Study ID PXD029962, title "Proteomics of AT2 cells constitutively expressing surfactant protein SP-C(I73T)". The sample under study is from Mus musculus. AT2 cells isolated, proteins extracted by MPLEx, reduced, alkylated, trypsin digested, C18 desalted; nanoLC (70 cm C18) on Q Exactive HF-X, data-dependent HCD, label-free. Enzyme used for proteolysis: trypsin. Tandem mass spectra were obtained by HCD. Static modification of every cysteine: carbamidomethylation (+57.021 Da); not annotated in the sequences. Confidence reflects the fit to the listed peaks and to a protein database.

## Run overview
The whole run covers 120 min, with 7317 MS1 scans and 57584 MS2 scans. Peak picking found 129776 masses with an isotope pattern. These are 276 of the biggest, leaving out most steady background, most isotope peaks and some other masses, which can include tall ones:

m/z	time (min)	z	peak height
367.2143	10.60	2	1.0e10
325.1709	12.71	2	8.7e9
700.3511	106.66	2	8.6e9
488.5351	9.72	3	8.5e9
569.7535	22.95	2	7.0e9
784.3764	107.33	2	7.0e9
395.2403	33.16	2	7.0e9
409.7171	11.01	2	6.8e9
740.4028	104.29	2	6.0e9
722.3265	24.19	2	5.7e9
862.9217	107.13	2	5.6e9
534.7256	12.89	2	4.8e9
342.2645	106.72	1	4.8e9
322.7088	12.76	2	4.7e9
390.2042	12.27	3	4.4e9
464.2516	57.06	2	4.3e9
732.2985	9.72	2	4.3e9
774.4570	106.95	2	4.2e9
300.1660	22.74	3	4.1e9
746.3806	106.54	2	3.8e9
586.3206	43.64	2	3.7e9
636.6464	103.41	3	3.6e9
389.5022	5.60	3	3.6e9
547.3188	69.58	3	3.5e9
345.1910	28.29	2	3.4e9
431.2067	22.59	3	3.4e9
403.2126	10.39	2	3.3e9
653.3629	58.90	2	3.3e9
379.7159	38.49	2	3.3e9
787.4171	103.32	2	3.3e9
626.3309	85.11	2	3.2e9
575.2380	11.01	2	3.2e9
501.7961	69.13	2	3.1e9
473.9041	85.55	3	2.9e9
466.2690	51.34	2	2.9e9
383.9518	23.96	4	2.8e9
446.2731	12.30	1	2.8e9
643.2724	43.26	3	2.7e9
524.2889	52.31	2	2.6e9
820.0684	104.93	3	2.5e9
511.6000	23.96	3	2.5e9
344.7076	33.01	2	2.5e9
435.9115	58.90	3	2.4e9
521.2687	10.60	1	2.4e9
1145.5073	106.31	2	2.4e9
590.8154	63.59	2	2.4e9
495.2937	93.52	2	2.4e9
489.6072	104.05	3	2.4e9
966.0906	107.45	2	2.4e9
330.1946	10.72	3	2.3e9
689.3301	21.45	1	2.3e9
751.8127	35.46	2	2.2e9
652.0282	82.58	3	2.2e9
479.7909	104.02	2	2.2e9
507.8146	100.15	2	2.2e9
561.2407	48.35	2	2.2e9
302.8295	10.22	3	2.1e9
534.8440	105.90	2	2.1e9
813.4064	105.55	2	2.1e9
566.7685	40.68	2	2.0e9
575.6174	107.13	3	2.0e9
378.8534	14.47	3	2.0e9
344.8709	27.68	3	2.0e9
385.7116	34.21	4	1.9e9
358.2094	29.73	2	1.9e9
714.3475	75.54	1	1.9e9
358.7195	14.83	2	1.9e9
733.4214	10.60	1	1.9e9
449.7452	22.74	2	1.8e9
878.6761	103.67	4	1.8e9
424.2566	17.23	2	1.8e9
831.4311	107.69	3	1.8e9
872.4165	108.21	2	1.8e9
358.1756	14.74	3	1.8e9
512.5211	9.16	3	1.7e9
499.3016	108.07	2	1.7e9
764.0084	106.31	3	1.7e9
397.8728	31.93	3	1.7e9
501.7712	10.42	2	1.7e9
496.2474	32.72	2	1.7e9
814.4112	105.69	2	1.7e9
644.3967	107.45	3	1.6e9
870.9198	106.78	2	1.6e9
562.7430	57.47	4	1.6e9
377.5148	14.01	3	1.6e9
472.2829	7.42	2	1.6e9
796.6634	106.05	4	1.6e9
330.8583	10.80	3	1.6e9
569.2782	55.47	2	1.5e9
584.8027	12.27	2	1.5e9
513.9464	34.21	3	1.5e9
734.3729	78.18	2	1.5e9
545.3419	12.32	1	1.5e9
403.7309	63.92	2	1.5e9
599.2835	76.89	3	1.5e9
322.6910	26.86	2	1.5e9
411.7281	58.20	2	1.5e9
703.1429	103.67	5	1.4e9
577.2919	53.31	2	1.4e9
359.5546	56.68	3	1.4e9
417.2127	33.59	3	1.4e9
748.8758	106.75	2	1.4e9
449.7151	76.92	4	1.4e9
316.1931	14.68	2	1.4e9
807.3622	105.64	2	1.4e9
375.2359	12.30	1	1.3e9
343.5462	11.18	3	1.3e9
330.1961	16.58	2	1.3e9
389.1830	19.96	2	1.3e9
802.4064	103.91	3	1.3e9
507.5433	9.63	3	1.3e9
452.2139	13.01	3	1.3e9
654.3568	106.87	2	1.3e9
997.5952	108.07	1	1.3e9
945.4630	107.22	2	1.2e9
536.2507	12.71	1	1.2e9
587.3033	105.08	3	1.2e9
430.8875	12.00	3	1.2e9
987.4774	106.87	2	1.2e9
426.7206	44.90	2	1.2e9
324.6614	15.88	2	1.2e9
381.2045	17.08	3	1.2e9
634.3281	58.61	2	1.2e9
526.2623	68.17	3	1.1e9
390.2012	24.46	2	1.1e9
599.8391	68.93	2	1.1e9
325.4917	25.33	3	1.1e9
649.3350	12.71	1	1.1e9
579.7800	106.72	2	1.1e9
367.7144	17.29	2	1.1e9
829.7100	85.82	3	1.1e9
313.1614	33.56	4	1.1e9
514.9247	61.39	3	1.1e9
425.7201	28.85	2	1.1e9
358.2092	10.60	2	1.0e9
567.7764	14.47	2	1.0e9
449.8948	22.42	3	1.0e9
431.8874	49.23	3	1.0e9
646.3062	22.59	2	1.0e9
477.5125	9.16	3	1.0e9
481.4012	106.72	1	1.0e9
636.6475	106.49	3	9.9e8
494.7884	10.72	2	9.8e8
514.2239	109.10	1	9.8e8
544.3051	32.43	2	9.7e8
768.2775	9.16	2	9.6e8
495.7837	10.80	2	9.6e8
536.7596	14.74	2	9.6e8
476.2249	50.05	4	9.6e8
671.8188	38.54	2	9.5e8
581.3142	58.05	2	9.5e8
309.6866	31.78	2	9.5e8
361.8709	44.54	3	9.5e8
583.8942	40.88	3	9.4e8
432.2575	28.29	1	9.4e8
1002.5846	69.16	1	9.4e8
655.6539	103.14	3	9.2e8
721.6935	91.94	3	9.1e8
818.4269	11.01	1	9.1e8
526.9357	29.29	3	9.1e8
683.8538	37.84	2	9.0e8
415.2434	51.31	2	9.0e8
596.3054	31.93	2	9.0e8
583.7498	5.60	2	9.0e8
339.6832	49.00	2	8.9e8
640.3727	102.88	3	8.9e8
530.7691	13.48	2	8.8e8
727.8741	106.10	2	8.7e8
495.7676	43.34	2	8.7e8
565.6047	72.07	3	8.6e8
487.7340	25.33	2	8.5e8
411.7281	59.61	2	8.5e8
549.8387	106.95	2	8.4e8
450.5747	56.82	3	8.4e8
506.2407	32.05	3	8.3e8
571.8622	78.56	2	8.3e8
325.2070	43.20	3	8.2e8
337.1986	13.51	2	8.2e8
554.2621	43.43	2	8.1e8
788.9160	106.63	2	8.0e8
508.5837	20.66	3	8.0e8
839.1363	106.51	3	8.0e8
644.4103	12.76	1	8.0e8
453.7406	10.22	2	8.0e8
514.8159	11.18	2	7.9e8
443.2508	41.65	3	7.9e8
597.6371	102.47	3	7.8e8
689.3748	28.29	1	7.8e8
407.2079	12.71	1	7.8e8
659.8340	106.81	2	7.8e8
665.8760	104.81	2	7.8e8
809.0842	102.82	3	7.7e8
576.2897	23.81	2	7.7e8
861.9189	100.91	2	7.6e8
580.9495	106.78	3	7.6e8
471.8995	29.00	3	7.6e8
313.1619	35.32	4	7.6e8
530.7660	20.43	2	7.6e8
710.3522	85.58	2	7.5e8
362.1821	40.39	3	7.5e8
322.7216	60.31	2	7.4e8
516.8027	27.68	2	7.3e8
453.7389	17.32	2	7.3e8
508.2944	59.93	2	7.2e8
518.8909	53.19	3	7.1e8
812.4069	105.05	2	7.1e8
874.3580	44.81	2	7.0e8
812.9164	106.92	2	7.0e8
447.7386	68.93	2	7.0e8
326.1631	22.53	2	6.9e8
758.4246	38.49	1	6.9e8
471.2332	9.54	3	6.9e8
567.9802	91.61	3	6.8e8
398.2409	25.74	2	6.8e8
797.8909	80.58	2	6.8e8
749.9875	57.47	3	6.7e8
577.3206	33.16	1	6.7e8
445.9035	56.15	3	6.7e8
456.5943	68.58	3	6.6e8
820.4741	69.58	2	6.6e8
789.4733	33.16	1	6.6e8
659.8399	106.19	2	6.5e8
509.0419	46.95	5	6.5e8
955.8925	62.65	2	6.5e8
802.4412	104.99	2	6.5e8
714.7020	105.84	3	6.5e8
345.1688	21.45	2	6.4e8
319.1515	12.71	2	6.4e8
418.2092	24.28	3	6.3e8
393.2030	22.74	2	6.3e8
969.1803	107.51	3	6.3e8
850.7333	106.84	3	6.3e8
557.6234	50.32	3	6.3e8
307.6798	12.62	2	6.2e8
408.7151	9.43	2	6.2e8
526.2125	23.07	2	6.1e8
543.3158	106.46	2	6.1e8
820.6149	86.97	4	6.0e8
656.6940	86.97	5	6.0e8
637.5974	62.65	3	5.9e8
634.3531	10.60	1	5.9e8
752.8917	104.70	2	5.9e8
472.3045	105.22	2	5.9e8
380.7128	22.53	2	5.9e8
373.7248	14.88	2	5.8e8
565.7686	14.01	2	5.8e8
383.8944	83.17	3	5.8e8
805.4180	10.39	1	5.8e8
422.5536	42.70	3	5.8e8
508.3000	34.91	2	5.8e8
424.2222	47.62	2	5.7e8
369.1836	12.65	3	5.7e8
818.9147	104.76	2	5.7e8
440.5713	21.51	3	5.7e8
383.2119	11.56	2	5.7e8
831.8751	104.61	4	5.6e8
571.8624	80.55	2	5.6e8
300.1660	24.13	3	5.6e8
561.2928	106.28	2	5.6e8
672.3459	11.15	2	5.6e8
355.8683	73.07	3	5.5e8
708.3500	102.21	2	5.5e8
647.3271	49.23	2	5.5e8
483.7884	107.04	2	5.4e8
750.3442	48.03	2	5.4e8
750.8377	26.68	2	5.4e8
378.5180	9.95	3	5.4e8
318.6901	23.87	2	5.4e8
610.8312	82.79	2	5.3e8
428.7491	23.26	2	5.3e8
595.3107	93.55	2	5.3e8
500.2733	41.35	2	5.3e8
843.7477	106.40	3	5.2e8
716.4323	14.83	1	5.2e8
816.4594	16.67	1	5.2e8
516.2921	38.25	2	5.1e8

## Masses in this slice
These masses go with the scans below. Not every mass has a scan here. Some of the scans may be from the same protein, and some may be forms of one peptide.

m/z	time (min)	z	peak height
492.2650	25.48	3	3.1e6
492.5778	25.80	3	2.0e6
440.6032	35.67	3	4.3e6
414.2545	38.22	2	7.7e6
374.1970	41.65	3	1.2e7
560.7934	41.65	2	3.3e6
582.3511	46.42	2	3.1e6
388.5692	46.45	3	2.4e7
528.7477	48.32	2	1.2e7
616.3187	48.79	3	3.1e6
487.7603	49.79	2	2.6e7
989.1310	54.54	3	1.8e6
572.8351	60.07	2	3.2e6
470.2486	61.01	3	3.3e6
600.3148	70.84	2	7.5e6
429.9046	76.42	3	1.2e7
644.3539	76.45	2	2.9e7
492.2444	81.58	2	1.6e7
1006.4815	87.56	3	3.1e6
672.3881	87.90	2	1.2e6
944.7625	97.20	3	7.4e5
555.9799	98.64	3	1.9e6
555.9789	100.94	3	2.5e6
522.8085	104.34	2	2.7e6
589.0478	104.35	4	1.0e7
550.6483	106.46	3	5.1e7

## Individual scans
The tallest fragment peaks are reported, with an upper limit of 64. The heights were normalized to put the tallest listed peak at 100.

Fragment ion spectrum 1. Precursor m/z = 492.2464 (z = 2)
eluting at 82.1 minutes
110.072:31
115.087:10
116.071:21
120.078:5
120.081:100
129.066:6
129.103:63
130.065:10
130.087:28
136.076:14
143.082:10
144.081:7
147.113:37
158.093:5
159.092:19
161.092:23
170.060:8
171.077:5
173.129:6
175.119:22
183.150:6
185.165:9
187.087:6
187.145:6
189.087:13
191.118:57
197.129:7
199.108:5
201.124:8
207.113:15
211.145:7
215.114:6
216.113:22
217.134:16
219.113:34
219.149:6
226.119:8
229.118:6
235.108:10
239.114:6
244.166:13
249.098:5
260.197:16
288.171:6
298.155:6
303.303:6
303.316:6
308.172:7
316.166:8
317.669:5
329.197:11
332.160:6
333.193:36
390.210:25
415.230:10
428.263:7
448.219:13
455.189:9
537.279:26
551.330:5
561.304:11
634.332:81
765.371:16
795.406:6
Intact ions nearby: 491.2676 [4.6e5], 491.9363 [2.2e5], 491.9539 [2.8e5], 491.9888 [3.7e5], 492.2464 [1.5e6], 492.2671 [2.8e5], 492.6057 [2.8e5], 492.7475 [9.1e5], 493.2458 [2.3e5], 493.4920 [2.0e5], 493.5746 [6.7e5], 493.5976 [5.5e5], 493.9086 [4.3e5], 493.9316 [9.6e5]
Identified fragments: 147.113 -> y1, 333.193 -> y2, 448.219 -> y3, 561.304 -> y4, 795.406 -> y6, 189.087 -> b2, 129.103 -> y1-H2O, 130.087 -> y1-NH3, 316.166 -> y2-NH3, 171.077 -> b2-H2O, 161.092 -> a2, 120.081 -> F immonium, 159.092 -> W immonium
Assignment: TSSFIDWK, probability 99%
Source protein: AP-1 complex subunit sigma-3 (Ap1s3, Q7TN05)

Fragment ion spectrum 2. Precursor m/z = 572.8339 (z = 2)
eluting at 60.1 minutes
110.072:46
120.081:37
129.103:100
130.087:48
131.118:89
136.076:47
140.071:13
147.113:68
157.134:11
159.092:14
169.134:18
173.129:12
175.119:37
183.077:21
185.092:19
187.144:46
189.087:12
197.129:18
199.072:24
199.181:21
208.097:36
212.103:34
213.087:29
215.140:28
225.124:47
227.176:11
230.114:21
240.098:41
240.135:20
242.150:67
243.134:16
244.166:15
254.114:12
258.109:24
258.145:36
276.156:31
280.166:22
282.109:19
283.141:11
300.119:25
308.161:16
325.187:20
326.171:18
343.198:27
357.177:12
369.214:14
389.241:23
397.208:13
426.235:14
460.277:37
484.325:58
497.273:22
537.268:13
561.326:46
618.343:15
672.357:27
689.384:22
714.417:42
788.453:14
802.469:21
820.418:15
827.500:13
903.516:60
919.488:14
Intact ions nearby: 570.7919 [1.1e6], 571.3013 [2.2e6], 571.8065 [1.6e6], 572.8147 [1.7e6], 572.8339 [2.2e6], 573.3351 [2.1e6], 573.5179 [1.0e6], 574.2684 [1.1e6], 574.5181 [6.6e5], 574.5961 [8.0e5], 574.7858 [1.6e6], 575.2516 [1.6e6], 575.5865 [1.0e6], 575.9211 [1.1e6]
Identified fragments: 147.113 -> y1, 276.156 -> y2, 389.241 -> y3, 460.277 -> y4, 561.326 -> y5, 689.384 -> y6, 802.469 -> y7, 903.516 -> y8, 242.150 -> b2, 343.198 -> b3, 129.103 -> y1-H2O, 130.087 -> y1-NH3, 258.145 -> y2-H2O, 672.357 -> y6-NH3, 225.124 -> b2-NH3, 325.187 -> b3-H2O, 326.171 -> b3-NH3
Assignment: LQTLQTALEK, probability 99%
Source protein: Protein CASP (Cux1, P70403)

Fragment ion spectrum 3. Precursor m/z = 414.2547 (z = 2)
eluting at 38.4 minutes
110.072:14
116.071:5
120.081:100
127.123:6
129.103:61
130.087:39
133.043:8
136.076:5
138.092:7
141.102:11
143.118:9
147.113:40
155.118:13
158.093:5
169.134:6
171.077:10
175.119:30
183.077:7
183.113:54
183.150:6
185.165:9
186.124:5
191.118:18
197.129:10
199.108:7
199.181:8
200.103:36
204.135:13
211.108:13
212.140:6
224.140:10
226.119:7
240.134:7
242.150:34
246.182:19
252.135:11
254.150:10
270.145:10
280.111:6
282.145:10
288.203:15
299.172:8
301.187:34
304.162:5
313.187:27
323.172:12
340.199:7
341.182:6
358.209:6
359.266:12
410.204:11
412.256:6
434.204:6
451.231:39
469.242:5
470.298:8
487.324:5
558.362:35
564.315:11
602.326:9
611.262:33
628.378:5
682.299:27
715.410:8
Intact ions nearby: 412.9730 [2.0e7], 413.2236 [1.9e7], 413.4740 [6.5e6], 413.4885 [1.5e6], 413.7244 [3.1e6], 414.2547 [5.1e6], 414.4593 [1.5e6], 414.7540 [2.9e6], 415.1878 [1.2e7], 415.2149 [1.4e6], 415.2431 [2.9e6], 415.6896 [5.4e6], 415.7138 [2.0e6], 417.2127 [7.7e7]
Identified fragments: 147.113 -> y1, 246.182 -> y2, 359.266 -> y3, 487.324 -> y4, 558.362 -> y5, 171.077 -> b2, 270.145 -> b3, 341.182 -> b4, 469.242 -> b5, 129.103 -> y1-H2O, 130.087 -> y1-NH3, 470.298 -> y4-NH3, 252.135 -> b3-H2O, 323.172 -> b4-H2O, 451.231 -> b5-H2O, 564.315 -> b6-H2O, 242.150 -> a3, 313.187 -> a4, 254.150 -> T(-h2o)VA internal, 299.172 -> VAQ internal, 412.256 -> VAQL internal
Assignment: ST(-h2o)VAQLVK, probability 55%; alternatively S(-h2o)TVAQLVK, probability 35%
The fragments leave the site open.
Source protein: ATP synthase F(1) complex subunit alpha, mitochondrial (Atp5f1a, Q03265)

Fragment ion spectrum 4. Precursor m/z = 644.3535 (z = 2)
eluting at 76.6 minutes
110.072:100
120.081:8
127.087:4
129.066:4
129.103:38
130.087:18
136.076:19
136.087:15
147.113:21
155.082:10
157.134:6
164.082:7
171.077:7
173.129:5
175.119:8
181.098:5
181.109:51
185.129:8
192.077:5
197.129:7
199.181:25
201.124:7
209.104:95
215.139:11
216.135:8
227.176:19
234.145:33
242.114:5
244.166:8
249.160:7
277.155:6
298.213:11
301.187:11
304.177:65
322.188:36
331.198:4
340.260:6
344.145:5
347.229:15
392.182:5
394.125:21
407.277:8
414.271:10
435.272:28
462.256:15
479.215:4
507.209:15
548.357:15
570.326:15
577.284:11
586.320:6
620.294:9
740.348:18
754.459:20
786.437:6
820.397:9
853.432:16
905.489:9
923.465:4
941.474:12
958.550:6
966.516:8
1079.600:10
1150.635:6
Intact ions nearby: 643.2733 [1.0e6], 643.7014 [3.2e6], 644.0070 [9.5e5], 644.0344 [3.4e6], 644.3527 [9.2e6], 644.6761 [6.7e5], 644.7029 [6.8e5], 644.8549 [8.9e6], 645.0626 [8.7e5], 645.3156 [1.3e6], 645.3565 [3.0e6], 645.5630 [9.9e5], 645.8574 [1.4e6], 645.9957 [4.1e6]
Identified fragments: 147.113 -> y1, 234.145 -> y2, 347.229 -> y3, 462.256 -> y4, 577.284 -> y5, 740.348 -> y6, 853.432 -> y7, 966.516 -> y8, 1079.600 -> y9, 1150.635 -> y10, 209.104 -> b2, 322.188 -> b3, 435.272 -> b4, 548.357 -> b5, 941.474 -> b8, 129.103 -> y1-H2O, 130.087 -> y1-NH3, 216.135 -> y2-H2O, 304.177 -> b3-H2O, 923.465 -> b8-H2O, 181.109 -> a2, 407.277 -> a4, 157.134 -> AL-CO internal, 173.129 -> LS-CO internal, 185.129 -> AL internal, 199.181 -> LI-CO internal, 201.124 -> LS internal, 227.176 -> LI internal, 249.160 -> IY-CO internal, 277.155 -> IY internal, 298.213 -> ALI internal, 340.260 -> LII internal, 344.145 -> DDL internal, 392.182 -> IYD internal, 394.125 -> YDD internal, 507.209 -> IYDD internal, 110.072 -> H immonium, 136.076 -> Y immonium
Assignment: HALIIYDDLSK, probability 99%
Source protein: ATP synthase F(1) complex subunit alpha, mitochondrial (Atp5f1a, Q03265)

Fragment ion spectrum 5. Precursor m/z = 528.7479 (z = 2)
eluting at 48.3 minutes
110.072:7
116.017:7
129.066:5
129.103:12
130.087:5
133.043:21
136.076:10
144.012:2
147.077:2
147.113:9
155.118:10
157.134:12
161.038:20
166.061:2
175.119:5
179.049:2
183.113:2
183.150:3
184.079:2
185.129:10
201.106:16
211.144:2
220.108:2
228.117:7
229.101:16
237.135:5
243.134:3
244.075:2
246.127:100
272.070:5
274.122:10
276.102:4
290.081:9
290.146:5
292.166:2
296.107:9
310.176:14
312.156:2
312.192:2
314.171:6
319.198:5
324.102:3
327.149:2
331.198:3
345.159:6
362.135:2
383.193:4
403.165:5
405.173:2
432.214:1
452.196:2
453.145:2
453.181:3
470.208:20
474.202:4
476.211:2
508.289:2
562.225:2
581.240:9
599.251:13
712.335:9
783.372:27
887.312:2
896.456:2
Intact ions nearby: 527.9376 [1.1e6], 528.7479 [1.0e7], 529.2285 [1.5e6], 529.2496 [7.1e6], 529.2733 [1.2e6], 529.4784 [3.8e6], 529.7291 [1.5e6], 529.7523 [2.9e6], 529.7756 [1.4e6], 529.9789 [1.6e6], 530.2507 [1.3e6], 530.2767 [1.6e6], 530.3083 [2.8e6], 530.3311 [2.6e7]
Identified fragments: 147.113 -> y1, 310.176 -> y2, 470.208 -> y3, 599.251 -> y4, 712.335 -> y5, 783.372 -> y6, 896.456 -> y7, 274.122 -> b2, 345.159 -> b3, 129.103 -> y1-H2O, 130.087 -> y1-NH3, 292.166 -> y2-H2O, 452.196 -> y3-H2O, 453.181 -> y3-NH3, 581.240 -> y4-H2O, 327.149 -> b3-H2O, 133.043 -> a1, 246.127 -> a2, 157.134 -> IA-CO internal, 185.129 -> IA internal, 243.134 -> IE internal, 272.070 -> EC-H2O internal, 290.081 -> EC internal, 296.107 -> CY-CO internal, 314.171 -> AIE internal, 324.102 -> CY internal, 403.165 -> IEC internal, 453.145 -> ECY internal, 474.202 -> AIEC internal, 136.076 -> Y immonium
Assignment: CIAIECYK, probability 99%
Source protein: 3-ketodihydrosphingosine reductase (Kdsr, Q6GV12)

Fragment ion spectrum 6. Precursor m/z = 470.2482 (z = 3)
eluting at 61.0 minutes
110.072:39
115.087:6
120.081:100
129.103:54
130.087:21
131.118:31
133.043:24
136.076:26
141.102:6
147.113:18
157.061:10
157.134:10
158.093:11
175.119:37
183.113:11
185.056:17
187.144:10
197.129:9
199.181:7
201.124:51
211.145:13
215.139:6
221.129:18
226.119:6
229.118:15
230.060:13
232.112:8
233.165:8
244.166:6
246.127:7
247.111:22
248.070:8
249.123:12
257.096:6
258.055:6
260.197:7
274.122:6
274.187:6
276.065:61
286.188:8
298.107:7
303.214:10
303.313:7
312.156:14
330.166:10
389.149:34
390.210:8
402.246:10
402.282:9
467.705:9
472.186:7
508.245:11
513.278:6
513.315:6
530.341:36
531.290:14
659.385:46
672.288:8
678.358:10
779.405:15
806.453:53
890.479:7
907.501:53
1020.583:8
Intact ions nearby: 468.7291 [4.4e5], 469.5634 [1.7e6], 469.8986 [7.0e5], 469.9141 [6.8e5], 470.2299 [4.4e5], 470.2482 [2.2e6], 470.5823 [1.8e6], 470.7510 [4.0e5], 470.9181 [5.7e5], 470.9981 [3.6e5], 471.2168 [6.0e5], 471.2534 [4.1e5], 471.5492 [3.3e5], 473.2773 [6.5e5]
Identified fragments: 147.113 -> y1, 303.214 -> y2, 402.282 -> y3, 530.341 -> y4, 659.385 -> y5, 806.453 -> y6, 907.501 -> y7, 1020.583 -> y8, 274.122 -> b2, 389.149 -> b3, 129.103 -> y1-H2O, 130.087 -> y1-NH3, 286.188 -> y2-NH3, 513.315 -> y4-NH3, 890.479 -> y7-NH3, 246.127 -> a2, 312.156 -> DLT-H2O internal, 330.166 -> DLT internal, 513.278 -> EQVR internal, 120.081 -> F immonium, 133.043 -> C(cam) immonium
Assignment: LCDLTFEQVRK, probability 99%
Source protein: Glycerophosphodiester phosphodiesterase 1 (Gde1, Q9JL56)

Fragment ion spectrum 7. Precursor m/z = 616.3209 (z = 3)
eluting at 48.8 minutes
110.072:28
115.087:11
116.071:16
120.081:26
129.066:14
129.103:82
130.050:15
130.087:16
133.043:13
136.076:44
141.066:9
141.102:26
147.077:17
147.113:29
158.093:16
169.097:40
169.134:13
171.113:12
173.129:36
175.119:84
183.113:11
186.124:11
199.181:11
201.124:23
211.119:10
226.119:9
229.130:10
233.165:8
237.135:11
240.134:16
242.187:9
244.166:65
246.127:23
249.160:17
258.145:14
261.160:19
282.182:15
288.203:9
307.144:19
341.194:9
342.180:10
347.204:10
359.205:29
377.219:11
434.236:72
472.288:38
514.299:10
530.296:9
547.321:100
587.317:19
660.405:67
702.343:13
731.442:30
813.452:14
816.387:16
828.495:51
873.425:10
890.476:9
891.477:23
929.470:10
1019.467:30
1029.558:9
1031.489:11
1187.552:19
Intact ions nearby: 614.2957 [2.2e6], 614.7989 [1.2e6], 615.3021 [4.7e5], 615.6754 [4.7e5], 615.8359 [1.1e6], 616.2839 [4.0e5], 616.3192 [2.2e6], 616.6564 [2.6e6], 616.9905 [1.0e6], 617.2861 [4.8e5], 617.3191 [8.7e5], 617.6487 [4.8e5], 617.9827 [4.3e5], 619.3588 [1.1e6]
Identified fragments: 175.119 -> y1, 347.204 -> y3, 434.236 -> y4, 547.321 -> y5, 660.405 -> y6, 731.442 -> y7, 828.495 -> y8, 242.187 -> b2, 514.299 -> b5, 1019.467 -> b10, 1187.552 -> b12, 158.093 -> y1-NH3, 229.130 -> y2-NH3, 530.296 -> y5-NH3, 282.182 -> PAI internal
Assignment: KLSNAESSSDPAILSTAR, probability 99%
Source protein: CST complex subunit STN1 (Stn1, Q8K2X3)

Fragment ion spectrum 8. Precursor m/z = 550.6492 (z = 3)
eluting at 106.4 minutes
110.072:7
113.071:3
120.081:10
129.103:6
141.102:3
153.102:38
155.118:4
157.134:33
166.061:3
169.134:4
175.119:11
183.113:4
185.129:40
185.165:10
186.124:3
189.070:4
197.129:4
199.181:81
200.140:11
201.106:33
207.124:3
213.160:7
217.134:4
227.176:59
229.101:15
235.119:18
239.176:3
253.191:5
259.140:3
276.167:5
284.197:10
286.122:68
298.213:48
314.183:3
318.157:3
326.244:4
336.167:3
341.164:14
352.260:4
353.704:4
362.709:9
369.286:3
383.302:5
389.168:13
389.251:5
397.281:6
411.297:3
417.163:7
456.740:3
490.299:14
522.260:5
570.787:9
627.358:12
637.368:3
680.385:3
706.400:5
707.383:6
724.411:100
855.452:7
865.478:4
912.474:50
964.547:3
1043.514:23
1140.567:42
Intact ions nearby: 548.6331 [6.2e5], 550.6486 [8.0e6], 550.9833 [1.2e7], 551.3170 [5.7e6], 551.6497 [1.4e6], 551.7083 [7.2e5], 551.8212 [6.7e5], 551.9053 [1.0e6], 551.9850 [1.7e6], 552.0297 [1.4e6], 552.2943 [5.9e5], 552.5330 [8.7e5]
Identified fragments: 175.119 -> y1, 276.167 -> y2, 389.251 -> y3, 490.299 -> y4, 627.358 -> y5, 314.183 -> y5++, 724.411 -> y6, 362.709 -> y6++, 855.452 -> y7, 912.474 -> y8, 456.740 -> y8++, 1043.514 -> y9, 522.260 -> y9++, 1140.567 -> y10, 570.787 -> y10++, 227.176 -> b2, 298.213 -> b3, 411.297 -> b4, 259.140 -> y2-NH3, 186.124 -> y3-H2O++, 706.400 -> y6-H2O, 707.383 -> y6-NH3, 353.704 -> y6-H2O++, 199.181 -> a2, 383.302 -> a4, 157.134 -> LA-CO internal, 169.134 -> VP-CO internal, 185.129 -> LA internal, 185.165 -> LV-CO internal, 189.070 -> MG internal, 197.129 -> VP internal, 201.106 -> PM-CO internal, 207.124 -> PH-CO internal, 213.160 -> LV internal, 229.101 -> PM internal, 235.119 -> PH internal, 284.197 -> ALV internal, 286.122 -> PMG internal, 318.157 -> PHT-H2O internal, 336.167 -> PHT internal, 397.281 -> LALV internal, 417.163 -> PMGM internal, 110.072 -> H immonium
Assignment: LLALVPMGMPHTITR, probability 99%
Source protein: Cytochrome P450 2S1 (Cyp2s1, Q9DBX6)

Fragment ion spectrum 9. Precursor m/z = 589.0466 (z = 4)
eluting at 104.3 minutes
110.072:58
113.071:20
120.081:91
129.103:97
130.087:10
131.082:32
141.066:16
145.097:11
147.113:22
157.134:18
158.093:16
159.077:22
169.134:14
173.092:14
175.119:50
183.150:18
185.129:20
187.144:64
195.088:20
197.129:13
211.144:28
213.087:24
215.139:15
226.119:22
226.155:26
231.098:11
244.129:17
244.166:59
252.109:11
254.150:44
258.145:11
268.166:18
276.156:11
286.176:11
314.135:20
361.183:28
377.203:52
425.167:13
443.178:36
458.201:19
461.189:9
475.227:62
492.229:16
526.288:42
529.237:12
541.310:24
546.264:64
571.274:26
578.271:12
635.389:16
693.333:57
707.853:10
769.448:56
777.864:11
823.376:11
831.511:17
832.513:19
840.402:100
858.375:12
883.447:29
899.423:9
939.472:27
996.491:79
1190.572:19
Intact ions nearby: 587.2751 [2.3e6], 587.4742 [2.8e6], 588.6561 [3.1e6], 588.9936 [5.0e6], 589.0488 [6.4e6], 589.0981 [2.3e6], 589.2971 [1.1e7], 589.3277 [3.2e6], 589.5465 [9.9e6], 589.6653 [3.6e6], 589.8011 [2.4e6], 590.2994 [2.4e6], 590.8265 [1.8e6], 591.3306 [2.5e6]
Identified fragments: 175.119 -> y1, 361.183 -> y3, 475.227 -> y4, 546.264 -> y5, 693.333 -> y6, 840.402 -> y7, 939.472 -> y8, 996.491 -> y9, 1190.572 -> y11, 159.077 -> b2, 707.853 -> b14++, 158.093 -> y1-NH3, 458.201 -> y4-NH3, 529.237 -> y5-NH3, 823.376 -> y7-NH3, 141.066 -> b2-H2O, 254.150 -> b3-H2O, 131.082 -> a2, 244.166 -> a3, 145.097 -> AT-CO internal, 157.134 -> LA-CO internal, 173.092 -> AT internal, 185.129 -> LA internal, 187.144 -> TL-CO internal, 195.088 -> GH internal, 197.129 -> TL-H2O internal, 215.139 -> TL internal, 244.129 -> DK internal, 252.109 -> GHG internal, 268.166 -> TLA-H2O internal, 286.176 -> TLA internal, 110.072 -> H immonium, 120.081 -> F immonium
Assignment: GTLATLDKTFDGHGVFFANGER, probability 90%
Source protein: Cytochrome P450 2S1 (Cyp2s1, Q9DBX6)

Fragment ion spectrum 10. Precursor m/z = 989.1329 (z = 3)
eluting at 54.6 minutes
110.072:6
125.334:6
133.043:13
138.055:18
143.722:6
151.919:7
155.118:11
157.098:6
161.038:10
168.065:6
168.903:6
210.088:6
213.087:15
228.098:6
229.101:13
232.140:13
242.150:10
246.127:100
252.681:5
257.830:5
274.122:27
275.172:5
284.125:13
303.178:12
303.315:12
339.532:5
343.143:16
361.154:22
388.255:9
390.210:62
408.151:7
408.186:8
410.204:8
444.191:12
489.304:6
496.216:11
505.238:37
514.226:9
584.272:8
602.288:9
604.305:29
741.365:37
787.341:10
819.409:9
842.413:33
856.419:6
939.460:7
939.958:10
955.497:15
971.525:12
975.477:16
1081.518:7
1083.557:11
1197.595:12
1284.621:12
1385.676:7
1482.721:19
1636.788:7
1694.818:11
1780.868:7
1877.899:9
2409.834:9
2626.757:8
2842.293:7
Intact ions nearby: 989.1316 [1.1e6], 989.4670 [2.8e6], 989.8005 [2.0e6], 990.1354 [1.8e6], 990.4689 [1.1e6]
Identified fragments: 232.140 -> y2, 303.178 -> y3, 390.210 -> y4, 505.238 -> y5, 604.305 -> y6, 741.365 -> y7, 842.413 -> y8, 955.497 -> y9, 1083.557 -> y10, 1197.595 -> y11, 1284.621 -> y12, 1385.676 -> y13, 1482.721 -> y14, 1780.868 -> y18, 1877.899 -> y19, 939.460 -> y19++, 274.122 -> b2, 361.154 -> b3, 343.143 -> b3-H2O, 444.191 -> b4-H2O, 787.341 -> b8-H2O, 133.043 -> a1, 246.127 -> a2, 213.087 -> PD internal, 242.150 -> QL internal, 284.125 -> APD internal, 110.072 -> H immonium, 939.958 -> y19++ isotope
Assignment: CLSTGSQAPDAPSGPGPTSNQLTHVDSAGR, probability 99%
Source protein: Molybdenum cofactor biosynthesis protein 1 (Mocs1, Q5RKZ7)

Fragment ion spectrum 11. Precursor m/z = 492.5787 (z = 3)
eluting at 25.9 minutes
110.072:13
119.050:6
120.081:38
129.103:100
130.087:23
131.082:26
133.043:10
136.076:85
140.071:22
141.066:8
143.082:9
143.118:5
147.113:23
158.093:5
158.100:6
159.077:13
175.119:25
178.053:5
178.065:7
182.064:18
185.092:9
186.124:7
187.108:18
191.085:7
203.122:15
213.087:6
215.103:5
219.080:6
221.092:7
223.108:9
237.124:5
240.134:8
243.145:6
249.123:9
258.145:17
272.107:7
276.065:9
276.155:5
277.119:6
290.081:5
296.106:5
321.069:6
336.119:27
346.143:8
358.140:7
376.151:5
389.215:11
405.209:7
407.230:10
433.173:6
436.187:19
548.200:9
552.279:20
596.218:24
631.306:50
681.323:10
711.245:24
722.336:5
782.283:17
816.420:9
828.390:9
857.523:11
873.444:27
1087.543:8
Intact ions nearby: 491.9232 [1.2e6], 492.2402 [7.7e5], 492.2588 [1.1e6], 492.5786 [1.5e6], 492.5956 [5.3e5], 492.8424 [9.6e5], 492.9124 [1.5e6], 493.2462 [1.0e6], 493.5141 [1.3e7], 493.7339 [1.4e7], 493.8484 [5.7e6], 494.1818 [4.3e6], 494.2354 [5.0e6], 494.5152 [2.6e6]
Identified fragments: 175.119 -> y1, 405.209 -> y3, 631.306 -> y5, 816.420 -> y7, 873.444 -> y8, 1087.543 -> y10, 159.077 -> b2, 158.093 -> y1-NH3, 141.066 -> b2-H2O, 272.107 -> b3-H2O, 828.390 -> b9-NH3, 131.082 -> a2, 243.145 -> GGK internal, 346.143 -> MVD internal, 433.173 -> SMVD internal
Assignment: ASMVDVGGKPETER, probability 99%
Source protein: Molybdenum cofactor biosynthesis protein 1 (Mocs1, Q5RKZ7)

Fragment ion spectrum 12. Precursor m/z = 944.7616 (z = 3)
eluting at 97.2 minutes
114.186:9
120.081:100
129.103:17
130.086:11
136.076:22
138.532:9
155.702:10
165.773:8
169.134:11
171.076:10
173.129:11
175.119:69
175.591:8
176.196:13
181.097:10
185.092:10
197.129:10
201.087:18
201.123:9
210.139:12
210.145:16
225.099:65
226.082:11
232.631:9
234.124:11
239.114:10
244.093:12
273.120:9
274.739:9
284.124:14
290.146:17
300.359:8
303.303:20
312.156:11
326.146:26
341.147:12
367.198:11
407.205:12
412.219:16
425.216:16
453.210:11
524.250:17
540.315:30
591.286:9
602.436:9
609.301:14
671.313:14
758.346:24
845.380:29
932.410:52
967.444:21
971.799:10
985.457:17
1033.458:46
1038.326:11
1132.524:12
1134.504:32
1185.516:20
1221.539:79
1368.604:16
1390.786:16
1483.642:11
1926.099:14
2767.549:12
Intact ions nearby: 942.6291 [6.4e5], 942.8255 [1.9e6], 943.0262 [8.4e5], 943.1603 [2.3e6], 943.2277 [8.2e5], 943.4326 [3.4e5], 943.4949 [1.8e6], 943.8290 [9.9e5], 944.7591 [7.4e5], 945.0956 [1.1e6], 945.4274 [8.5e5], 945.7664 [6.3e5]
Identified fragments: 175.119 -> y1, 290.146 -> y2, 453.210 -> y3, 524.250 -> y4, 671.313 -> y5, 758.346 -> y6, 845.380 -> y7, 932.410 -> y8, 1033.458 -> y9, 1134.504 -> y10, 1221.539 -> y11, 1368.604 -> y12, 225.099 -> b2, 326.146 -> b3, 425.216 -> b4, 273.120 -> y2-NH3, 407.205 -> b4-H2O, 609.301 -> b6-H2O, 985.457 -> b10-H2O, 1132.524 -> b11-H2O, 173.129 -> TV-CO internal, 201.087 -> AE internal, 201.123 -> TV internal, 226.082 -> EN-H2O internal, 239.114 -> HT internal, 244.093 -> EN internal, 120.081 -> F immonium, 136.076 -> Y immonium
Assignment: SHTVTTTTSSFAENFSTTSSSFAYDR, probability 99%
Source protein: CKLF-like MARVEL transmembrane domain-containing protein 8 (Cmtm8, Q9CZR4)

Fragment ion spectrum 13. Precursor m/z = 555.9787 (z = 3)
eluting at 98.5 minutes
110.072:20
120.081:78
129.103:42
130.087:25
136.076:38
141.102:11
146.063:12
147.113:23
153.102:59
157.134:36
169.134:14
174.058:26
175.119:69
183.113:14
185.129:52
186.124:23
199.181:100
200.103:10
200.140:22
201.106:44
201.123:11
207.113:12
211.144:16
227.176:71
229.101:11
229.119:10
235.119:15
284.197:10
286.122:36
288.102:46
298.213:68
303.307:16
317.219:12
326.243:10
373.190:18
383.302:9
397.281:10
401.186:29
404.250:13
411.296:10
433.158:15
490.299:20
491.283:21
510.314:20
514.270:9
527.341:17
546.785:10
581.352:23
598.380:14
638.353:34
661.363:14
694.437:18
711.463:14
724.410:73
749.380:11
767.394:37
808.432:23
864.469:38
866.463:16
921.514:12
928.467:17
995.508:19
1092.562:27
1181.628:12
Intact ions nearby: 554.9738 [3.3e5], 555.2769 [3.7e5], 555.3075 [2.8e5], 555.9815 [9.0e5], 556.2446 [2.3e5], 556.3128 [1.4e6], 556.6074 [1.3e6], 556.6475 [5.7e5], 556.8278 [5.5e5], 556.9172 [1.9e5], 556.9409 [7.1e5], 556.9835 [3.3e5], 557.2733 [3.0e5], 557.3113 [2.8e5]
Against scan 8, this peptide measures about 15.99 Da heavier. Shared peaks include scan 8's b2, b3, b4, y1, y4 and y6. Shifted by that mass: that scan's y8 to 928.467.
Identified fragments: 175.119 -> y1, 490.299 -> y4, 724.410 -> y6, 928.467 -> y8, 227.176 -> b2, 298.213 -> b3, 411.296 -> b4, 186.124 -> y3-H2O++, 864.469 -> y8-CH4SO, 995.508 -> y9-CH4SO, 1092.562 -> y10-CH4SO, 199.181 -> a2, 383.302 -> a4, 284.197 -> ALV internal, 286.122 -> PMG internal, 397.281 -> LALV internal, 433.158 -> PMGM(ox) internal, 110.072 -> H immonium
Assignment: LLALVPMGM(ox)PHTITR, probability 95%; alternatively LLALVPM(ox)GMPHTITR, probability 5%
The fragments leave the site open.
Source protein: Cytochrome P450 2S1 (Cyp2s1, Q9DBX6)
Further peaks fit a co-eluting peptide: NVQAEEMVEFSSGLK [z=3] - 147.113 -> y1, 317.219 -> y3, 404.250 -> y4, 491.283 -> y5, 638.353 -> y6, 767.394 -> y7, 866.463 -> y8

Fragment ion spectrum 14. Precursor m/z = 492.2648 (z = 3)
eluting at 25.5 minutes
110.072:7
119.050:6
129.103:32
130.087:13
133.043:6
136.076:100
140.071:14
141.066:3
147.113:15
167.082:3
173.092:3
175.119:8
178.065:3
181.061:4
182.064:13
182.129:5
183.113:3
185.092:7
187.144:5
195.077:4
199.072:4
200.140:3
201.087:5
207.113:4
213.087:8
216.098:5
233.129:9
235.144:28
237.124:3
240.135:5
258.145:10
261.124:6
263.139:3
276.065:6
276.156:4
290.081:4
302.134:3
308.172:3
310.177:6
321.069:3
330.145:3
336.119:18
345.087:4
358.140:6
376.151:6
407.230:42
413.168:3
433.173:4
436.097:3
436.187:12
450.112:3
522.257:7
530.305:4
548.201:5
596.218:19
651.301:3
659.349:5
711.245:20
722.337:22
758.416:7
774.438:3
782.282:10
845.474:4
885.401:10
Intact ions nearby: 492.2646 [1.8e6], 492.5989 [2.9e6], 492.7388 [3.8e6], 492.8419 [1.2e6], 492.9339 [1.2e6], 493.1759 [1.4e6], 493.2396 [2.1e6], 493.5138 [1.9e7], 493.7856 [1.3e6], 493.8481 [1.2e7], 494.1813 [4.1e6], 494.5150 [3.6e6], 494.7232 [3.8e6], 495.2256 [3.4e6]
Identified fragments: 147.113 -> y1, 774.438 -> y6, 845.474 -> y7, 530.305 -> y9++, 216.098 -> b2, 129.103 -> y1-H2O, 130.087 -> y1-NH3, 258.145 -> y2-NH3, 199.072 -> b2-NH3
Assignment: SQAETIALEKEQK, probability 90%
Source protein: Protein CASP (Cux1, P70403)
Further peaks fit a co-eluting peptide: VYAEDPYK [z=2] - 263.139 -> b2, 310.177 -> y2, 407.230 -> y3, 522.257 -> y4, 651.301 -> y5, 722.337 -> y6, 885.401 -> y7

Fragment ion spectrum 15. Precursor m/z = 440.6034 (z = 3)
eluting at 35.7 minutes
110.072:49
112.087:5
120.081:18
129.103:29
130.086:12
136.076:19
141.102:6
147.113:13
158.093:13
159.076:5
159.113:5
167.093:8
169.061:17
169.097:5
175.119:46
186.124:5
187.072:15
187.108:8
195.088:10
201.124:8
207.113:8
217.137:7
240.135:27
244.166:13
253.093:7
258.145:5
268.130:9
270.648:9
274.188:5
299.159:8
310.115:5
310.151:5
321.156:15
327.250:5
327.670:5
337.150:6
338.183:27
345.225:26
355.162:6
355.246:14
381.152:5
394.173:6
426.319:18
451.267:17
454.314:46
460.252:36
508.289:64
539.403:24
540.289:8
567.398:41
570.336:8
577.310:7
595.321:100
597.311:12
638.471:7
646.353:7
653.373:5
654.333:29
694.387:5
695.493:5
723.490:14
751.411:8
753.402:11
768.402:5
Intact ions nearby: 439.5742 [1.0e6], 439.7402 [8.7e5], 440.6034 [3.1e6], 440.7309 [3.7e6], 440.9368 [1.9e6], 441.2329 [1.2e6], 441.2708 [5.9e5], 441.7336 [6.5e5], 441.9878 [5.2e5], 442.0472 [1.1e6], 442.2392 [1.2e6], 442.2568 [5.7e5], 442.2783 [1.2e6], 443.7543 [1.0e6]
Identified fragments: 175.119 -> y1, 274.188 -> y2, 345.225 -> y3, 460.252 -> y4, 597.311 -> y5, 299.159 -> y5++, 654.333 -> y6, 327.670 -> y6++, 753.402 -> y7, 355.246 -> b3, 454.314 -> b4, 567.398 -> b5, 723.490 -> b7, 158.093 -> y1-NH3, 327.250 -> a3, 426.319 -> a4, 539.403 -> a5, 695.493 -> a7, 310.115 -> GHD internal, 381.152 -> GHDA internal, 110.072 -> H immonium, 112.087 -> R-NH3 immonium
Assignment: RVVVLVGHDAVR, probability 99%
Source protein: Cytochrome P450 2S1 (Cyp2s1, Q9DBX6)

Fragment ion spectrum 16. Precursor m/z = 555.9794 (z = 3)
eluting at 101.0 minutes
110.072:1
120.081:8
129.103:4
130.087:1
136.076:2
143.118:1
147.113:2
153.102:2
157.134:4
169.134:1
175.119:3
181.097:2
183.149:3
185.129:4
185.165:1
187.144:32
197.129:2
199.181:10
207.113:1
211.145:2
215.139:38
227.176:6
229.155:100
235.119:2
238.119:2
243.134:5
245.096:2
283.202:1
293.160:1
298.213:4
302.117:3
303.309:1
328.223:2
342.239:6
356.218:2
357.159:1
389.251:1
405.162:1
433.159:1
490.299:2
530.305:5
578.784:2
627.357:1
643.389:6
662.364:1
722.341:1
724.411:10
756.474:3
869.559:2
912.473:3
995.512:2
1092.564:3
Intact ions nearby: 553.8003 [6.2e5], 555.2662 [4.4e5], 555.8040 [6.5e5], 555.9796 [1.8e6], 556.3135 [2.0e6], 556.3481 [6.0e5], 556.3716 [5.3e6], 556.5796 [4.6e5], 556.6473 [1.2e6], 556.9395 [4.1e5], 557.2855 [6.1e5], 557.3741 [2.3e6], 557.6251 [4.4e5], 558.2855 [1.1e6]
Same precursor as scan 13, but 3 min later. A modification may sit on another residue here, which would move the fragments between the two sites. Shared peaks include scan 13's b2, b3, y1, y4 and y6.
Identified fragments: 175.119 -> y1, 389.251 -> y3, 490.299 -> y4, 627.357 -> y5, 724.411 -> y6, 912.473 -> y8, 578.784 -> y10++, 227.176 -> b2, 298.213 -> b3, 995.512 -> y9-CH4SO, 1092.564 -> y10-CH4SO, 199.181 -> a2, 110.072 -> H immonium
Assignment: LLALVPM(ox)GMPHTITR, probability 85%
Source protein: Cytochrome P450 2S1 (Cyp2s1, Q9DBX6)
Further peaks fit a co-eluting peptide: ELLIIGGVAAR [z=2] - 243.134 -> b2, 356.218 -> b3, 530.305 -> y6, 643.389 -> y7, 756.474 -> y8, 869.559 -> y9

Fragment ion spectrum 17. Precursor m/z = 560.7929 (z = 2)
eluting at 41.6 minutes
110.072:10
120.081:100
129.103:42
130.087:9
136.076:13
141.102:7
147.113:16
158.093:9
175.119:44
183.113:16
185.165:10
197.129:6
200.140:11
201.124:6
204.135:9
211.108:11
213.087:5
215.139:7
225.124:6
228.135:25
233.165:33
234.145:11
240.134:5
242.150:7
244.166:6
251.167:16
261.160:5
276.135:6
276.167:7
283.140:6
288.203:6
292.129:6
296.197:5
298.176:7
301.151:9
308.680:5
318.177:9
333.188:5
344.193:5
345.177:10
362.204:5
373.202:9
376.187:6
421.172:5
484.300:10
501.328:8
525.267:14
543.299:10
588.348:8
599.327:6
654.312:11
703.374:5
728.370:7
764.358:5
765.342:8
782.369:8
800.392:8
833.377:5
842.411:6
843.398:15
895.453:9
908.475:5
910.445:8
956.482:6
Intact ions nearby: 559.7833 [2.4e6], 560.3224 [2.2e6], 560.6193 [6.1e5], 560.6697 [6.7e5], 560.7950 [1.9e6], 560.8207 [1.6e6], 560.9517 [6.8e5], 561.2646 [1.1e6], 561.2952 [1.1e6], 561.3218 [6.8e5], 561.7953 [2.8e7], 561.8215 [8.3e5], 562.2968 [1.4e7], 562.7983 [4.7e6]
Identified fragments: 175.119 -> y1, 288.203 -> y2, 501.328 -> y4, 251.167 -> y4++, 308.680 -> y5++, 373.202 -> y6++, 261.160 -> b2, 376.187 -> b3, 833.377 -> b7, 158.093 -> y1-NH3, 484.300 -> y4-NH3, 599.327 -> y5-NH3, 728.370 -> y6-NH3, 842.411 -> y7-H2O, 843.398 -> y7-NH3, 956.482 -> y8-NH3, 233.165 -> a2, 120.081 -> F immonium
Assignment: FLDEDGRLR, probability 99%
Source protein: Cytochrome P450 2S1 (Cyp2s1, Q9DBX6)

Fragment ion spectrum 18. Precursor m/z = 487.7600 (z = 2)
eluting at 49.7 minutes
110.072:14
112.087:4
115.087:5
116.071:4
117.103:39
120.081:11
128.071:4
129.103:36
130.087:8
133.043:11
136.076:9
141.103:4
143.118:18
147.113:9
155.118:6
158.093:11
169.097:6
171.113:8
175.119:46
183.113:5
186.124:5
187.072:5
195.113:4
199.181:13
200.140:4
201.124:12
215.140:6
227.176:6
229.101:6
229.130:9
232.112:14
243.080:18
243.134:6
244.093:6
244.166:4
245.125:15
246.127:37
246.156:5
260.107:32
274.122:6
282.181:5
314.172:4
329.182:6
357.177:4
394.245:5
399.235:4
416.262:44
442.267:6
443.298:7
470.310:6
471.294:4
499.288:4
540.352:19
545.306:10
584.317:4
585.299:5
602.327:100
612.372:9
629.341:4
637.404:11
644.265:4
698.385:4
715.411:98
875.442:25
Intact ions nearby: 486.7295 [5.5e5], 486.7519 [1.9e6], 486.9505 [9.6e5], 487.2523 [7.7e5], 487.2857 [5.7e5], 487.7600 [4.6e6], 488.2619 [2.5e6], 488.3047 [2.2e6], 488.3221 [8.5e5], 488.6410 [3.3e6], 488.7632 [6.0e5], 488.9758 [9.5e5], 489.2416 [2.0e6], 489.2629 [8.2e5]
Identified fragments: 175.119 -> y1, 246.156 -> y2, 416.262 -> y4, 545.306 -> y5, 602.327 -> y6, 715.411 -> y7, 875.442 -> y8, 260.107 -> b2, 158.093 -> y1-NH3, 229.130 -> y2-NH3, 399.235 -> y4-NH3, 584.317 -> y6-H2O, 585.299 -> y6-NH3, 698.385 -> y7-NH3, 232.112 -> a2, 143.118 -> LG-CO internal, 171.113 -> LG internal, 187.072 -> GE internal, 244.093 -> GEG internal, 246.127 -> CL-CO internal, 274.122 -> CL internal, 357.177 -> LGEG internal, 112.087 -> R-NH3 immonium, 133.043 -> C(cam) immonium
Assignment: VCLGEGLAR, probability 99%
Source protein: Cytochrome P450 2S1 (Cyp2s1, Q9DBX6)

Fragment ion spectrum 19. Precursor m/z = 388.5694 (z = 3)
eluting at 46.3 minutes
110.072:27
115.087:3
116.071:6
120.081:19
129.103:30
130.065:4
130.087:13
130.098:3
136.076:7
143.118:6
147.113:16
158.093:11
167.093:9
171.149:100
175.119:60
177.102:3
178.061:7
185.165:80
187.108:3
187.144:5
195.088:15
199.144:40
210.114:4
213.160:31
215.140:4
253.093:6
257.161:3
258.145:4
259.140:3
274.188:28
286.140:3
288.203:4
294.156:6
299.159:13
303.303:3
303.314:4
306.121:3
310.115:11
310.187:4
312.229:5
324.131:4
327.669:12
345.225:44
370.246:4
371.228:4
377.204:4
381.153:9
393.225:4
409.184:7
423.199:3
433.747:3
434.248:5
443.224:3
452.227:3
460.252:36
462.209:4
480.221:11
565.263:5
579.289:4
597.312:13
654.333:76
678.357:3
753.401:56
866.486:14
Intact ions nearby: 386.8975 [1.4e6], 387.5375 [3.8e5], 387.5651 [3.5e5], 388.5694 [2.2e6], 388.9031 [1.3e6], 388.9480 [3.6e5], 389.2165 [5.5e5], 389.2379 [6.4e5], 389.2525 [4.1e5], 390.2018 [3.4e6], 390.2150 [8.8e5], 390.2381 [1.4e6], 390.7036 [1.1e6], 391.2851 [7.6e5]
Compared with scan 15, the neutral mass is about 156.10 Da lighter. Shared peaks include that scan's y2, y3, y4, y5, y5++, y6, y6++ and y7. Shifted by that mass: that scan's b3 to 199.144 (b2 here).
Identified fragments: 175.119 -> y1, 274.188 -> y2, 345.225 -> y3, 460.252 -> y4, 597.312 -> y5, 299.159 -> y5++, 654.333 -> y6, 327.669 -> y6++, 753.401 -> y7, 377.204 -> y7++, 866.486 -> y8, 433.747 -> y8++, 199.144 -> b2, 158.093 -> y1-NH3, 257.161 -> y2-NH3, 443.224 -> y4-NH3, 171.149 -> a2, 167.093 -> GH-CO internal, 185.165 -> VL-CO internal, 195.088 -> GH internal, 213.160 -> VL internal, 253.093 -> HD internal, 286.140 -> DAV internal, 294.156 -> VGH internal, 310.115 -> GHD internal, 312.229 -> VVL internal, 324.131 -> HDA internal, 381.153 -> GHDA internal, 409.184 -> VGHD internal, 423.199 -> HDAV internal, 110.072 -> H immonium
Assignment: VVVLVGHDAVR, probability 99%
Source protein: Cytochrome P450 2S1 (Cyp2s1, Q9DBX6)

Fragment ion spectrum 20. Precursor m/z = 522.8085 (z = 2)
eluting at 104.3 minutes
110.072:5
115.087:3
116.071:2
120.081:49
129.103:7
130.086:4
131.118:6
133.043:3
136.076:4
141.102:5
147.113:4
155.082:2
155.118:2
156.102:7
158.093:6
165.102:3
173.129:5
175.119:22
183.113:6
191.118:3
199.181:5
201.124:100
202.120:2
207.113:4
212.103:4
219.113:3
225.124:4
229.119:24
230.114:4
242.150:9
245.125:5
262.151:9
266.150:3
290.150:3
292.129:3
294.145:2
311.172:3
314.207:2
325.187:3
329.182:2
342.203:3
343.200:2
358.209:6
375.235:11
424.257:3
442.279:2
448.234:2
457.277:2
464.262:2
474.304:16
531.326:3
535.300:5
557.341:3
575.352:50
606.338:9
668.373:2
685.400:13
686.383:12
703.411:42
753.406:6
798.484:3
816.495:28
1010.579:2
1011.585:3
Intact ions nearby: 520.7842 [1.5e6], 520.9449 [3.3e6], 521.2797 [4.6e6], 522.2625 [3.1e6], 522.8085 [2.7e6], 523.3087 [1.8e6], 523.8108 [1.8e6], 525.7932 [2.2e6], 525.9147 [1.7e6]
Identified fragments: 175.119 -> y1, 262.151 -> y2, 375.235 -> y3, 474.304 -> y4, 575.352 -> y5, 703.411 -> y6, 816.495 -> y7, 229.119 -> b2, 342.203 -> b3, 158.093 -> y1-NH3, 245.125 -> y2-NH3, 358.209 -> y3-NH3, 457.277 -> y4-NH3, 557.341 -> y5-H2O, 685.400 -> y6-H2O, 686.383 -> y6-NH3, 343.200 -> y6-H2O++, 798.484 -> y7-H2O, 201.124 -> a2, 314.207 -> a3, 202.120 -> QT-CO internal, 212.103 -> QT-H2O internal, 230.114 -> QT internal, 242.150 -> IQ internal, 311.172 -> QTV-H2O internal, 329.182 -> QTV internal
Assignment: DIIQTVLSR, probability 99%
Source protein: AP-1 complex subunit sigma-3 (Ap1s3, Q7TN05)

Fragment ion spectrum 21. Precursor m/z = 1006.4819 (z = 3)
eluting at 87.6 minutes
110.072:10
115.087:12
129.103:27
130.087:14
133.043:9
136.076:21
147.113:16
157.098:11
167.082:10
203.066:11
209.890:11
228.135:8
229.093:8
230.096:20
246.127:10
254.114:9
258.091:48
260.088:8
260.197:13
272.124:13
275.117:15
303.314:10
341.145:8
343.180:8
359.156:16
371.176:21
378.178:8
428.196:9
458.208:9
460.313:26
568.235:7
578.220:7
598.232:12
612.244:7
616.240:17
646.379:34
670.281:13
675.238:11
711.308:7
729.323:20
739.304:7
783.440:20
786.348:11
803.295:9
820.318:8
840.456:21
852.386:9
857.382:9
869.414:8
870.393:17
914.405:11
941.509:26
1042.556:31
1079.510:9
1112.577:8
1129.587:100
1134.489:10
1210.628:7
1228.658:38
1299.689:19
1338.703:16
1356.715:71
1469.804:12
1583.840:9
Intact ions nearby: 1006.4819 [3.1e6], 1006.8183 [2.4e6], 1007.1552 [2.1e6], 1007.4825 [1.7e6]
Identified fragments: 147.113 -> y1, 260.197 -> y2, 460.313 -> y4, 646.379 -> y6, 783.440 -> y7, 840.456 -> y8, 941.509 -> y9, 1042.556 -> y10, 1129.587 -> y11, 1228.658 -> y12, 1299.689 -> y13, 1356.715 -> y14, 1469.804 -> y15, 1583.840 -> y16, 157.098 -> b2, 272.124 -> b3, 359.156 -> b4, 616.240 -> b6, 729.323 -> b7, 786.348 -> b8, 857.382 -> b9, 914.405 -> b10, 1134.489 -> b12, 130.087 -> y1-NH3, 1338.703 -> y14-H2O, 254.114 -> b3-H2O, 341.145 -> b4-H2O, 598.232 -> b6-H2O, 711.308 -> b7-H2O, 129.103 -> a2, 203.066 -> DS internal, 228.135 -> NL internal, 229.093 -> NN internal, 230.096 -> PC-CO internal, 258.091 -> PC internal, 260.088 -> GDS internal, 371.176 -> PCI internal, 428.196 -> PCIG internal, 458.208 -> SPCI internal, 110.072 -> H immonium, 133.043 -> C(cam) immonium, 136.076 -> Y immonium
Assignment: VGDSPCIGAGGYADNNLGAVSTTGHGESILK, probability 99%
Source protein: Isoaspartyl peptidase/L-asparaginase (Asrgl1, Q8C0M9)

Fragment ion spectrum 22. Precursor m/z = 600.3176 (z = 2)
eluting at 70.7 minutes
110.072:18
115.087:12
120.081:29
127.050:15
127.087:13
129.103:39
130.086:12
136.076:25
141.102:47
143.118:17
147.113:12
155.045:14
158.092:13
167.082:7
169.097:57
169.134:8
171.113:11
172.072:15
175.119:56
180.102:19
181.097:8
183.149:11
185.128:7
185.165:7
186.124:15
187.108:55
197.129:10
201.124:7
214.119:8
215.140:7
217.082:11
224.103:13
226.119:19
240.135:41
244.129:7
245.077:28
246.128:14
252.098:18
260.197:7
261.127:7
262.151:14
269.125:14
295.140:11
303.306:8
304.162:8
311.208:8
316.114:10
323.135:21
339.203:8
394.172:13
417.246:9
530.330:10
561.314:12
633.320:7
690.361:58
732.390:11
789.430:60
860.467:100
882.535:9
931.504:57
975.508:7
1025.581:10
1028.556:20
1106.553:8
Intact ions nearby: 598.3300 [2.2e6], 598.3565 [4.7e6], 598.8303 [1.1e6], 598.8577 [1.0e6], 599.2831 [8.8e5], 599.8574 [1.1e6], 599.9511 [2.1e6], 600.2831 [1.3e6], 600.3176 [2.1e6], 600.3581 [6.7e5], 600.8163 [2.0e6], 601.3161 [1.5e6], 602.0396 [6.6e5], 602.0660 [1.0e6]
Identified fragments: 175.119 -> y1, 304.162 -> y2, 417.246 -> y3, 530.330 -> y4, 690.361 -> y5, 789.430 -> y6, 860.467 -> y7, 931.504 -> y8, 1028.556 -> y9, 172.072 -> b2, 269.125 -> b3, 158.092 -> y1-NH3, 155.045 -> b2-NH3, 252.098 -> b3-NH3, 323.135 -> b4-NH3, 394.172 -> b5-NH3, 240.135 -> PAA internal, 339.203 -> PAAV internal
Assignment: GNPAAVCLLER, probability 99%
Source protein: Phenazine biosynthesis-like domain-containing protein 2 (Pbld2, Q9CXN7) (or a close relative)

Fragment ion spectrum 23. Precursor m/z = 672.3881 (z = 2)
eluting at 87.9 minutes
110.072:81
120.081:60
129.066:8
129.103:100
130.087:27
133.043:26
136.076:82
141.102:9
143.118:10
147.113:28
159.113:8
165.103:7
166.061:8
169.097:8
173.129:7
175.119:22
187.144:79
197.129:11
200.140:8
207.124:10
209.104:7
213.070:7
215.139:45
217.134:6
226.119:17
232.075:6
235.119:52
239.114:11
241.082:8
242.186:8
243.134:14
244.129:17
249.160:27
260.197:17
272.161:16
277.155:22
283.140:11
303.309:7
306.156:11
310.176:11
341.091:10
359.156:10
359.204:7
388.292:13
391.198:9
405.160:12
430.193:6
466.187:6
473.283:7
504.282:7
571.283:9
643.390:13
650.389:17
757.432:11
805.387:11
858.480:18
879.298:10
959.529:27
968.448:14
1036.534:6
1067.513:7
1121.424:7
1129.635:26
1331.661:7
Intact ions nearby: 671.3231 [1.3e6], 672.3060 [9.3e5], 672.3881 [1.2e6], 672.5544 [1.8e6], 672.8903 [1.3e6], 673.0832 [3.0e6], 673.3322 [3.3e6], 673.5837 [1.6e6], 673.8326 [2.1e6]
Identified fragments: 175.119 -> y1, 473.283 -> y4, 643.390 -> y6, 757.432 -> y7, 858.480 -> y8, 959.529 -> y9, 1129.635 -> y11, 215.139 -> b2, 272.161 -> b3, 197.129 -> b2-H2O, 187.144 -> a2
Assignment: TIGLTTNGINLAR, probability 99%
Source protein: Molybdenum cofactor biosynthesis protein 1 (Mocs1, Q5RKZ7)

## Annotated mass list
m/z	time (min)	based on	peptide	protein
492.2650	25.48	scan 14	SQAETIALEKEQK	Cux1
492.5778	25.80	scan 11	ASMVDVGGKPETER	Mocs1
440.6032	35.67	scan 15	RVVVLVGHDAVR	Cyp2s1
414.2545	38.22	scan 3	ST(-h2o)VAQLVK (site uncertain)	Atp5f1a
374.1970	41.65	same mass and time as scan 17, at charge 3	FLDEDGRLR	Cyp2s1
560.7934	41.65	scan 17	FLDEDGRLR	Cyp2s1
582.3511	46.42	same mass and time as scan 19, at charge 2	VVVLVGHDAVR	Cyp2s1
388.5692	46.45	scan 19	VVVLVGHDAVR	Cyp2s1
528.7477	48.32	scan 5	CIAIECYK	Kdsr
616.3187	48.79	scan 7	KLSNAESSSDPAILSTAR	Stn1
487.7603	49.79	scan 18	VCLGEGLAR	Cyp2s1
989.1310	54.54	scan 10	CLSTGSQAPDAPSGPGPTSNQLTHVDSAGR	Mocs1
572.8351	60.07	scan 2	LQTLQTALEK	Cux1
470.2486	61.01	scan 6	LCDLTFEQVRK	Gde1
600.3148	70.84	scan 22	GNPAAVCLLER	Pbld2 (or a close relative)
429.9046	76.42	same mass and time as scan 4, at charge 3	HALIIYDDLSK	Atp5f1a
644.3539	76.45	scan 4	HALIIYDDLSK	Atp5f1a
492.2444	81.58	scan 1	TSSFIDWK	Ap1s3
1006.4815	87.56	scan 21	VGDSPCIGAGGYADNNLGAVSTTGHGESILK	Asrgl1
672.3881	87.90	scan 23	TIGLTTNGINLAR	Mocs1
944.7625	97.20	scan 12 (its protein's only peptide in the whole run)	SHTVTTTTSSFAENFSTTSSSFAYDR	Cmtm8 (rests on one peptide)
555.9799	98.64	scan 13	LLALVPMGM(ox)PHTITR (site uncertain)	Cyp2s1
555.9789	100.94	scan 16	LLALVPM(ox)GMPHTITR	Cyp2s1
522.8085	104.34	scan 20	DIIQTVLSR	Ap1s3
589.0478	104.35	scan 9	GTLATLDKTFDGHGVFFANGER	Cyp2s1
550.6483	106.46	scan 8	LLALVPMGMPHTITR	Cyp2s1

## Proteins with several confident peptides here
- Scans 1 and 20: 2 peptides of AP-1 complex subunit sigma-3 (Ap1s3, Q7TN05). These scans cover residues 34-42 and 46-53 of its 154 residues.
- Scans 2 and 14: 2 peptides of Protein CASP (Cux1, P70403). These scans cover residues 166-178 and 208-217 of its 678 residues.
- Scans 3 and 4: 2 peptides of ATP synthase F(1) complex subunit alpha, mitochondrial (Atp5f1a, Q03265). These scans cover residues 254-261 and 306-316 of its 553 residues.
- Scans 8, 9, 13, 15, 16, 17, 18 and 19: 6 peptides of Cytochrome P450 2S1 (Cyp2s1, Q9DBX6). These scans cover residues 78-89, 103-124, 364-378, 418-426 and 440-448 of its 501 residues.
- Scans 10, 11 and 23: 3 peptides of Molybdenum cofactor biosynthesis protein 1 (Mocs1, Q5RKZ7). These scans cover residues 150-162 and 461-504 of its 636 residues.